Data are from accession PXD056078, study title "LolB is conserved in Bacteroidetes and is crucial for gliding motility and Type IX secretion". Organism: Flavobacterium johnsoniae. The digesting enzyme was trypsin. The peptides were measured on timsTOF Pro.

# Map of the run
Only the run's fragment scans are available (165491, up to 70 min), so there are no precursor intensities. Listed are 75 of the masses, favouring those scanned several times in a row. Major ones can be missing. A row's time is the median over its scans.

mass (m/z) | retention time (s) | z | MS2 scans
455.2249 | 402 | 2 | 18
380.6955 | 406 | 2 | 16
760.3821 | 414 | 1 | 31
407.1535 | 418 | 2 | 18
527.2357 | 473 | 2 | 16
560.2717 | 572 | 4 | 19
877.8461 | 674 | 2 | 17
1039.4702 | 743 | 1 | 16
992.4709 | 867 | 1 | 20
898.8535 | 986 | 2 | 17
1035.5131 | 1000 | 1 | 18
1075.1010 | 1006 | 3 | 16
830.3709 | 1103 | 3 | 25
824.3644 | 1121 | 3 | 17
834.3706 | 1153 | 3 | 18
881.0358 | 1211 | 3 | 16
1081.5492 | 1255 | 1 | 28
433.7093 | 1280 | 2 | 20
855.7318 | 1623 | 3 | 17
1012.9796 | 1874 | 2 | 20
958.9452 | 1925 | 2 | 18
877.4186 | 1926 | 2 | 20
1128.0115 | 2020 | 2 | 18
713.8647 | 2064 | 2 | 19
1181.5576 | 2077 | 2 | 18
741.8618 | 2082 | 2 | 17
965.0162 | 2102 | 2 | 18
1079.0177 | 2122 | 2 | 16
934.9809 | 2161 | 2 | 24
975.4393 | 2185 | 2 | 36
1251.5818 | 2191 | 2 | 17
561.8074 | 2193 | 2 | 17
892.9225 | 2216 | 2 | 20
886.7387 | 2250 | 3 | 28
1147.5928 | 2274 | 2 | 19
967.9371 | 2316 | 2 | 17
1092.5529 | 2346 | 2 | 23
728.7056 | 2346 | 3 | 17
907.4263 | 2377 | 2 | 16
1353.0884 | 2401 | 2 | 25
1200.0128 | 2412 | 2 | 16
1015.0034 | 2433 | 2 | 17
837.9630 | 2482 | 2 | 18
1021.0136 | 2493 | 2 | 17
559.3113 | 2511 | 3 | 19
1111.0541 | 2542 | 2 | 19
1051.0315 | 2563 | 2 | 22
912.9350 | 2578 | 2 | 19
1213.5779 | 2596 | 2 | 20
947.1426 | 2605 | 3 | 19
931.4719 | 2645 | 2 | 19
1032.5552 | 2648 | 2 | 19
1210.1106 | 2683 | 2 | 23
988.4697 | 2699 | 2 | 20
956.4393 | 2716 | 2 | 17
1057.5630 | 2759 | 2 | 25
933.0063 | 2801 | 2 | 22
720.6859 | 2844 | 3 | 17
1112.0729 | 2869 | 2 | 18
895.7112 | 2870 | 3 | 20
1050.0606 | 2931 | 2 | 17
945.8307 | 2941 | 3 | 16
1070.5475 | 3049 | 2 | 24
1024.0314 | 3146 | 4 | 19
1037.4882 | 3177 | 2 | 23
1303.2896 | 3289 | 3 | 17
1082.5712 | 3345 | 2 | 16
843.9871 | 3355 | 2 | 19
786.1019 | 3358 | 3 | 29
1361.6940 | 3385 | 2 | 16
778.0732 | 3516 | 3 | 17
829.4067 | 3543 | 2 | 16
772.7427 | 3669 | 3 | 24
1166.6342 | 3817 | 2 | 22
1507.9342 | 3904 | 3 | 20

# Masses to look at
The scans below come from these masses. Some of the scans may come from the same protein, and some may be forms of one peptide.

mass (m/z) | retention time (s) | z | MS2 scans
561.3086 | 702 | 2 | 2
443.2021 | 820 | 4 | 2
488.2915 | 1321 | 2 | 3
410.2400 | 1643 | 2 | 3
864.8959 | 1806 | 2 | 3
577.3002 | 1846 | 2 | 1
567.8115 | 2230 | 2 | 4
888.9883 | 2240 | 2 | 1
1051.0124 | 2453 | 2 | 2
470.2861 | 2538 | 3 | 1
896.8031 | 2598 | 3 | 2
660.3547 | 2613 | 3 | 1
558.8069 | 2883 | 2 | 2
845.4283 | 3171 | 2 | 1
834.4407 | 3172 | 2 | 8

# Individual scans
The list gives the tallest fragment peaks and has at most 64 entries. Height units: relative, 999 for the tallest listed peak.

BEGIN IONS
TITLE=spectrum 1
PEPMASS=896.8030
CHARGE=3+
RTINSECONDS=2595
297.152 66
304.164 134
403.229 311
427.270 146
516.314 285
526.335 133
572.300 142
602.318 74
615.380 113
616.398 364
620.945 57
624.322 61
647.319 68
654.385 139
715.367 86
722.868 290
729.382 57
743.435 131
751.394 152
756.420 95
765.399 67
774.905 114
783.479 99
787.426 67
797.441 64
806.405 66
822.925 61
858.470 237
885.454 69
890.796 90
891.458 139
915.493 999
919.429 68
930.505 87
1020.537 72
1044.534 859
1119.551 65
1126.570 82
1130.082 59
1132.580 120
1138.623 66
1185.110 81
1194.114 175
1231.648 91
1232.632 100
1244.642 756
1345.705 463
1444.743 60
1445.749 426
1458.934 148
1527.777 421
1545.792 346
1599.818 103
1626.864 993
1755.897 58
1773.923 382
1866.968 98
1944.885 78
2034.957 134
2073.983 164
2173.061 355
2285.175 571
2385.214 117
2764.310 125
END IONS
Match: KGQLVQEFSDVNVTVEGDQVLVER 0.99
Protein: Large ribosomal subunit protein uL6 (rplF, A5FN06)
Annotated peaks: 304.164 y2+ | 403.229 y3+ | 516.314 y4+ | 615.380 y5+ | 743.435 y6+ | 858.470 y7+ | 915.493 y8+ | 1044.534 y9+ | 572.300 y10++ | 1244.642 y11+ | 729.382 y13++ | 427.270 b4+ | 526.335 b5+ | 654.385 b6+ | 930.505 b8+ | 1132.580 b10+ | 1231.648 b11+ | 1444.743 b13+ | 722.868 b13++ | 1545.792 b14+ | 822.925 b15++ | 1773.923 b16+ | 2073.983 b19+ | 2173.061 b20+ | 2385.214 b22+ | 1126.570 y10-NH3+ | 297.152 b3-NH3+ | 1527.777 b14-H2O+ | 1626.864 b15-H2O+ | 1755.897 b16-H2O+ | 890.796 prec-H2O+++

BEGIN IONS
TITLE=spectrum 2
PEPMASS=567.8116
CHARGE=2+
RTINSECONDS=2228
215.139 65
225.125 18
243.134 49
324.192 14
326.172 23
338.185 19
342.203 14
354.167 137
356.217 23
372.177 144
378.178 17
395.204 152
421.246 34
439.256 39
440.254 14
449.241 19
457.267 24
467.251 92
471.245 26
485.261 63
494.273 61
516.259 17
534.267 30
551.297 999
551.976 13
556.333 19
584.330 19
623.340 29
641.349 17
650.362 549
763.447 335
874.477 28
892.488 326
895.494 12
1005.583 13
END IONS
Match: ELELVGVGYR 0.99
Protein: Large ribosomal subunit protein uL6 (rplF, A5FN06)
Annotated peaks: 338.185 y2+ | 395.204 y3+ | 494.273 y4+ | 551.297 y5+ | 650.362 y6+ | 763.447 y7+ | 892.488 y8+ | 1005.583 y9+ | 243.134 b2+ | 372.177 b3+ | 485.261 b4+ | 584.330 b5+ | 641.349 b6+ | 378.178 y3-NH3+ | 534.267 y5-NH3+ | 874.477 y8-H2O+ | 225.125 b2-H2O+ | 354.167 b3-H2O+ | 467.251 b4-H2O+ | 623.340 b6-H2O+ | 215.139 a2+ | 457.267 a4+ | 556.333 a5+ | 324.192 int. ELV-H2O | 342.203 int. ELV | 356.217 int. LEL

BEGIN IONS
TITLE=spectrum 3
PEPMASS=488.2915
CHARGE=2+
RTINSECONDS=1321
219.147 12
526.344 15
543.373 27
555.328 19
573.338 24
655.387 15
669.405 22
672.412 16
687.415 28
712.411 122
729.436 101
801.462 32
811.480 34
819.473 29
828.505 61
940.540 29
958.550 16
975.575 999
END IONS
Match: FVGEVLRR 0.99
Protein: Large ribosomal subunit protein uL6 (rplF, A5FN06)
Annotated peaks: 543.373 y4+ | 672.412 y5+ | 729.436 y6+ | 828.505 y7+ | 801.462 b7+ | 526.344 y4-NH3+ | 655.387 y5-NH3+ | 712.411 y6-NH3+ | 811.480 y7-NH3+ | 219.147 a2+ | 975.575 prec+

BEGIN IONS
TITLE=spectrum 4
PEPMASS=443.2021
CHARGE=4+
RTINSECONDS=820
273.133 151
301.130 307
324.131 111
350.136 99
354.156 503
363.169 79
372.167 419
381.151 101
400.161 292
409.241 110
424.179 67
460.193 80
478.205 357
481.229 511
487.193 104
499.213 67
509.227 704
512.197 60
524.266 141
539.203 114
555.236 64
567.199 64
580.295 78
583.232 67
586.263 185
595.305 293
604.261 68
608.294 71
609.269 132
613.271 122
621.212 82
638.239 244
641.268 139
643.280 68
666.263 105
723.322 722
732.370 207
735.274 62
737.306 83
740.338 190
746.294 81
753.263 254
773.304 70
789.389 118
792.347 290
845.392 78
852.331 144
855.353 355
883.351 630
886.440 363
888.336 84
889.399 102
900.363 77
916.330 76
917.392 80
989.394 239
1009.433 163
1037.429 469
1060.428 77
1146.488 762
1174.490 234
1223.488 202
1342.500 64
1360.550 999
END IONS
Match: no peptide assigned

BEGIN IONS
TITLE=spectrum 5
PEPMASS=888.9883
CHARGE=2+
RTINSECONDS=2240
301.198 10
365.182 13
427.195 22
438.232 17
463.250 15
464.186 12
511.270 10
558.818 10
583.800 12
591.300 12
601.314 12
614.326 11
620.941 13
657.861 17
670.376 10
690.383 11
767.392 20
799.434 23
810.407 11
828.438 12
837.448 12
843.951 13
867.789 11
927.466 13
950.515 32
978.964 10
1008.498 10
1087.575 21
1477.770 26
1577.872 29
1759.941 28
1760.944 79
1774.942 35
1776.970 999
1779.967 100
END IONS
Match: TVVYLNHLASQIYQK 0.90
Protein: Uncharacterized membrane protein SpoIIM, required for sporulation (SAMN05444388_10630, A0A1M5PS71)
Annotated peaks: 438.232 y3+ | 837.448 y7+ | 950.515 y8+ | 1087.575 y9+ | 601.314 y10++ | 657.861 y11++ | 1477.770 y12+ | 463.250 b4+ | 690.383 b6+ | 670.376 b12++ | 810.407 b7-NH3+

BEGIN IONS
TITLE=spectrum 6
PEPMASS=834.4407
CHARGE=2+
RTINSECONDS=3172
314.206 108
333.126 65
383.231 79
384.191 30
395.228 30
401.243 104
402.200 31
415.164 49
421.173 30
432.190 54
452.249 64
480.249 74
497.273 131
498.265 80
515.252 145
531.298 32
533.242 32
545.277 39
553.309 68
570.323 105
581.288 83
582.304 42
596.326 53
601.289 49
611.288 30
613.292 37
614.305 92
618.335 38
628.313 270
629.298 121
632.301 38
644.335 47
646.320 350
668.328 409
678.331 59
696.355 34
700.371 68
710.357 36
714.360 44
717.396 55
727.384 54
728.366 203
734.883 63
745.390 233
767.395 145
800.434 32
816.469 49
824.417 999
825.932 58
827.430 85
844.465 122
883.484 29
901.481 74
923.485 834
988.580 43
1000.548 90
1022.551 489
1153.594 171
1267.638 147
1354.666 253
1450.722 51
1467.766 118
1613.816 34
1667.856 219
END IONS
Match: SLISNMVVGVSEGFTK 0.99
Protein: Large ribosomal subunit protein uL6 (rplF, A5FN06)
Annotated peaks: 395.228 y3+ | 452.249 y4+ | 581.288 y5+ | 668.328 y6+ | 767.395 y7+ | 824.417 y8+ | 923.485 y9+ | 1022.551 y10+ | 1153.594 y11+ | 1267.638 y12+ | 1354.666 y13+ | 1467.766 y14+ | 314.206 b3+ | 401.243 b4+ | 646.320 b6+ | 745.390 b7+ | 844.465 b8+ | 901.481 b9+ | 1000.548 b10+ | 1450.722 y14-NH3+ | 383.231 b4-H2O+ | 497.273 b5-H2O+ | 628.313 b6-H2O+ | 629.298 b6-NH3+ | 727.384 b7-H2O+ | 728.366 b7-NH3+ | 827.430 b8-NH3+ | 883.484 b9-H2O+ | 717.396 a7+ | 816.469 a8+ | 825.932 prec-NH3++ | 421.173 int. SEGF | 432.190 int. SNMV

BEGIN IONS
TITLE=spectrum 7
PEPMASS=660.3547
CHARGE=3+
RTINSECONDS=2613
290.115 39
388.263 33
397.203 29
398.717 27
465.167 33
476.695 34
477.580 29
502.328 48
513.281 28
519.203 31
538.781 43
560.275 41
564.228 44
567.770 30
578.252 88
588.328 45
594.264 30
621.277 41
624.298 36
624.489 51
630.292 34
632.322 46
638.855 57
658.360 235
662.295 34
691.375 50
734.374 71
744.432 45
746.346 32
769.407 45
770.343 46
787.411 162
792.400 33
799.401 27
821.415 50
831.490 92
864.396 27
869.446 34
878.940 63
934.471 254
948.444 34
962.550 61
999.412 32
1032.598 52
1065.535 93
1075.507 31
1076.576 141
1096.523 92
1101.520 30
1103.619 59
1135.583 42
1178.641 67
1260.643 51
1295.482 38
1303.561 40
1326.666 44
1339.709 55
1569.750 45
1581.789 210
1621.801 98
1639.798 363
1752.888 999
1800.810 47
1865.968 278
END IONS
Match: LILGDEYVNMSLENIKK 0.99
Protein: Uncharacterized membrane protein SpoIIM, required for sporulation (SAMN05444388_10630, A0A1M5PS71)
Annotated peaks: 502.328 y4+ | 831.490 y7+ | 962.550 y8+ | 1076.576 y9+ | 588.328 y10++ | 734.374 y12++ | 1639.798 y14+ | 1752.888 y15+ | 1865.968 y16+ | 1621.801 y14-H2O+

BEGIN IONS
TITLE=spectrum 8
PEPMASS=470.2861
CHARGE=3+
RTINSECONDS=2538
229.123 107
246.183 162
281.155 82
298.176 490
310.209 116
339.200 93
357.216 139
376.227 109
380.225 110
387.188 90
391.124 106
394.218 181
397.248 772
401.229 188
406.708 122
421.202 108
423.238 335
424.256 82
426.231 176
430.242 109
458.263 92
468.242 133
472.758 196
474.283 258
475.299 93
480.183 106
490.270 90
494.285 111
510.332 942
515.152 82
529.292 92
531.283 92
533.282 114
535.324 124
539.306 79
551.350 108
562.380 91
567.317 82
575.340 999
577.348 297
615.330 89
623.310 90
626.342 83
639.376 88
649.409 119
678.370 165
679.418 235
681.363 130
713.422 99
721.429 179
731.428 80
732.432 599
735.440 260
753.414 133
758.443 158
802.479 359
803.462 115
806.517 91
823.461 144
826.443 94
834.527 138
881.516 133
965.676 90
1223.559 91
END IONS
Match: SPIVIPAGVTVEVK 0.99
Protein: Large ribosomal subunit protein uL6 (rplF, A5FN06)
Annotated peaks: 246.183 y2+ | 474.283 y4+ | 575.340 y5+ | 731.428 y7+ | 802.479 y8+ | 298.176 b3+ | 397.248 b4+ | 510.332 b5+ | 735.440 b8+ | 357.216 y3-H2O+ | 713.422 y7-H2O+ | 881.516 y9-H2O+ | 339.200 int. IPAG

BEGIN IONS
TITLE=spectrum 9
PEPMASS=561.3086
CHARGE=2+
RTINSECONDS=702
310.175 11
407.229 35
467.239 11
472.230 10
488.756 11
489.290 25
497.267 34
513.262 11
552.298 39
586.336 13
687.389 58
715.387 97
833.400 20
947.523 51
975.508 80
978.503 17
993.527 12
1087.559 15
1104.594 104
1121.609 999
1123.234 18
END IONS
Match: GFRKPEPYK 0.99
Protein: Large ribosomal subunit protein uL6 (rplF, A5FN06)
Annotated peaks: 310.175 y2+ | 407.229 y3+ | 489.290 b4+ | 586.336 b5+ | 715.387 b6+ | 975.508 b8+ | 687.389 a6+ | 552.298 prec-H2O++ | 1121.609 prec+

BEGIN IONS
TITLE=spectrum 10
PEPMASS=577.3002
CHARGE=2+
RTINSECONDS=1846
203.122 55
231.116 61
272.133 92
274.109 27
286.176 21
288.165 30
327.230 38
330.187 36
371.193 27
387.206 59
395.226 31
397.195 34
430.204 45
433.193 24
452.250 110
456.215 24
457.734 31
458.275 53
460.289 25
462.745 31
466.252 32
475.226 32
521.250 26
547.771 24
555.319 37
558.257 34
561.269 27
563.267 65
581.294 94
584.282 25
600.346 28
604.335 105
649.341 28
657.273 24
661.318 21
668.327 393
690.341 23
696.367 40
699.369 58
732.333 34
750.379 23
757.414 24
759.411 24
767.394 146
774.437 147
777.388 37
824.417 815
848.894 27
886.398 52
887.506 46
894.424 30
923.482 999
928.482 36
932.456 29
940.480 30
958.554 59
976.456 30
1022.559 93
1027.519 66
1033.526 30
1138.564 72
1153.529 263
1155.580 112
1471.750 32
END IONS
Relative to scan 6, the neutral mass is about 514.28 Da lighter. The peaks in common include that scan's y3+, y4+, y5+, y6+, y7+, y8+, y9+ and y10+. Shifted by that mass: scan 6's b7+ to 231.116 (b2+ here), b8+ to 330.187 (b3+ here), b9+ to 387.206 (b4+ here).
Match: MVVGVSEGFTK 0.99
Protein: Large ribosomal subunit protein uL6 (rplF, A5FN06)
Annotated peaks: 395.226 y3+ | 452.250 y4+ | 581.294 y5+ | 668.327 y6+ | 767.394 y7+ | 824.417 y8+ | 923.482 y9+ | 1022.559 y10+ | 231.116 b2+ | 330.187 b3+ | 387.206 b4+ | 203.122 a2+

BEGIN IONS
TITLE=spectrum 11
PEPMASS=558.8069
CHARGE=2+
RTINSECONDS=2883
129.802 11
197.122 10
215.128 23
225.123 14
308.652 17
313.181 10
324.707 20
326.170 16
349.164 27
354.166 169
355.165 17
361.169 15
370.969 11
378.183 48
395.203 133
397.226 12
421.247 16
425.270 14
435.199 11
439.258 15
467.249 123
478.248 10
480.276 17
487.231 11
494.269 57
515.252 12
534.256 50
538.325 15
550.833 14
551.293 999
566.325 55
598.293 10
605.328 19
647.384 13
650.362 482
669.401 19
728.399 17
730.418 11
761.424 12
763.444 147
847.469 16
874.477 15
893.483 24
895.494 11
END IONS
Relative to scan 2, this peptide measures about 18.01 Da lighter. The peaks in common include that scan's y3+, y4+, y5+, y6+ and y7+. Shifted by that mass: that scan's b3+ to 354.166, b4+ to 467.249, y8+ to 874.477.
Match: ELE(-h2o)LVGVGYR 0.55 or E(-h2o)LELVGVGYR 0.35
Localization is not certain.
Protein: Large ribosomal subunit protein uL6 (rplF, A5FN06)
Annotated peaks for the leading candidate: 395.203 y3+ | 494.269 y4+ | 551.293 y5+ | 650.362 y6+ | 763.444 y7+ | 874.477 y8+ | 354.166 b3+ | 467.249 b4+ | 225.123 b2-H2O+ | 605.328 b6-H2O+ | 761.424 b8-H2O+ | 326.170 a3+ | 439.258 a4+

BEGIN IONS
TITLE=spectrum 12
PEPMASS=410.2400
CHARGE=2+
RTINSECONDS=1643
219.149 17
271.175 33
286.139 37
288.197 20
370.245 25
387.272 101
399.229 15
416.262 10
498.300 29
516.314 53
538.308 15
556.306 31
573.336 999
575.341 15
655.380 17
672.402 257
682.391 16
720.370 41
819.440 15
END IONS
Compared with scan 3, this peptide measures about 156.10 Da lighter. Moved by the same mass: that scan's y4+ to 387.272 (y3+ here), y5+ to 516.314 (y4+ here), y6+ to 573.336 (y5+ here), y7+ to 672.402 (y6+ here).
Match: FVGEVLR 0.99
Protein: Large ribosomal subunit protein uL6 (rplF, A5FN06)
Annotated peaks: 387.272 y3+ | 516.314 y4+ | 573.336 y5+ | 672.402 y6+ | 271.175 y2-NH3+ | 370.245 y3-NH3+ | 498.300 y4-H2O+ | 556.306 y5-NH3+ | 655.380 y6-NH3+ | 219.149 a2+ | 286.139 int. VGE

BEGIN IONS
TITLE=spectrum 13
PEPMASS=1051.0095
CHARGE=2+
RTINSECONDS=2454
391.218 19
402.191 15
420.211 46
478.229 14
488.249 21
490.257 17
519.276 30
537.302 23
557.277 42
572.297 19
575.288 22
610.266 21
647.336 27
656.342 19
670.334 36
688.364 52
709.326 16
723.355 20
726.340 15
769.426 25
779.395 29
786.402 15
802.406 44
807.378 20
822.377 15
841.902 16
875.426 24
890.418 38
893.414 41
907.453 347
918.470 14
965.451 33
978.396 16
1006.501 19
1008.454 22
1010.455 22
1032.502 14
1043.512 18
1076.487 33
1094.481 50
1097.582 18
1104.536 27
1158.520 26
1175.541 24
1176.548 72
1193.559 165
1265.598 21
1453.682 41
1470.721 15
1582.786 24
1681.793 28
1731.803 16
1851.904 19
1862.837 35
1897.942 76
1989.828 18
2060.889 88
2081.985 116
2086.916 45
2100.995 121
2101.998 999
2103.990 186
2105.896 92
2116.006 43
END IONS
Match: none found

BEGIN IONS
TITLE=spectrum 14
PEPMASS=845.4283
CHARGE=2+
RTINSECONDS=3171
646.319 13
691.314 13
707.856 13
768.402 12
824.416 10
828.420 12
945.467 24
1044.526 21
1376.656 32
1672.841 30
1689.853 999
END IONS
Match: SLISNMVVGVSEGFTK and a sodium ion in place of a proton (+21.982 Da), position not fixed by the fragments 0.40
Protein: Large ribosomal subunit protein uL6 (rplF, A5FN06), if the peptide is right
Annotated peaks: 945.467 y9+ | 1044.526 y10+ | 1376.656 y13+ | 646.319 b6+ | 1689.853 prec+

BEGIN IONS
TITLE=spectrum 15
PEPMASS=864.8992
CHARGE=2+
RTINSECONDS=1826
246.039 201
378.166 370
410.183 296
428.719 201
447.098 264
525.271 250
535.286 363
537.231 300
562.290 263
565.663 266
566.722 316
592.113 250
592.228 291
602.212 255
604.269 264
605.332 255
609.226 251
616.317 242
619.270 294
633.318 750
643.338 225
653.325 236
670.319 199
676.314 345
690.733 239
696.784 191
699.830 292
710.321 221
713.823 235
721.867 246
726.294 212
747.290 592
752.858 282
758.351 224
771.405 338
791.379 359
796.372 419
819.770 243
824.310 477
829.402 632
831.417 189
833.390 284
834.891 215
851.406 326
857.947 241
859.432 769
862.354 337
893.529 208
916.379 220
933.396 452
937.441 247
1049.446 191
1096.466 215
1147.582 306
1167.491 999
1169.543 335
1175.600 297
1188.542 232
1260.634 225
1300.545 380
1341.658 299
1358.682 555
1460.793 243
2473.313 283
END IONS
Match: VDALYAYADAGNENSR 0.90
Protein: Protein N-acetyltransferase, RimJ/RimL family (SAMN05444388_102623, A0A1M5JQ28)
Annotated peaks: 619.270 y5+ | 676.314 y6+ | 862.354 y8+ | 933.396 y9+ | 1096.466 y10+ | 1167.491 y11+ | 562.290 b5+ | 633.318 b6+ | 796.372 b7+ | 916.379 y9-NH3+ | 713.823 y13-NH3++

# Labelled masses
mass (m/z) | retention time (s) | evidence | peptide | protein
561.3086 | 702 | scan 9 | GFRKPEPYK | rplF
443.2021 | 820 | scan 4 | unassigned | -
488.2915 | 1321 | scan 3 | FVGEVLRR | rplF
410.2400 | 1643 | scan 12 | FVGEVLR | rplF
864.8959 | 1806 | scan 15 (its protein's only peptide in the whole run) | VDALYAYADAGNENSR | Protein N-acetyltransferase, RimJ/RimL family (A0A1M5JQ28) (rests on one peptide)
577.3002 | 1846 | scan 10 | MVVGVSEGFTK | rplF
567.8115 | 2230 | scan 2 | ELELVGVGYR | rplF
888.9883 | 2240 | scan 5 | TVVYLNHLASQIYQK | Uncharacterized membrane protein SpoIIM, required for sporulation (A0A1M5PS71)
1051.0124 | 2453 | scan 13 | unassigned | -
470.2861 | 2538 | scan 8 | SPIVIPAGVTVEVK | rplF
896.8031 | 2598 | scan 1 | KGQLVQEFSDVNVTVEGDQVLVER | rplF
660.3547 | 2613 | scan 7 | LILGDEYVNMSLENIKK | Uncharacterized membrane protein SpoIIM, required for sporulation (A0A1M5PS71)
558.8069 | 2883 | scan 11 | ELE(-h2o)LVGVGYR (site uncertain) | rplF
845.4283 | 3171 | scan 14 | SLISNMVVGVSEGFTK, carrying a sodium ion in place of a proton (+21.982 Da) at an undetermined site (only a guess) | rplF, if the peptide is right
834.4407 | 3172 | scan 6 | SLISNMVVGVSEGFTK | rplF

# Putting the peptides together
- Scans 1, 2, 3, 6, 8, 9, 10, 11 and 12: 8 peptides of Large ribosomal subunit protein uL6 (rplF, A5FN06). These scans cover residues 7-20, 30-53, 69-94, 153-161 and 167-174 of its 180 residues. Scan 14 may belong here too.
- Scans 5 and 7: 2 peptides of Uncharacterized membrane protein SpoIIM, required for sporulation (SAMN05444388_10630, A0A1M5PS71). These scans cover residues 55-69 and 127-143 of its 324 residues.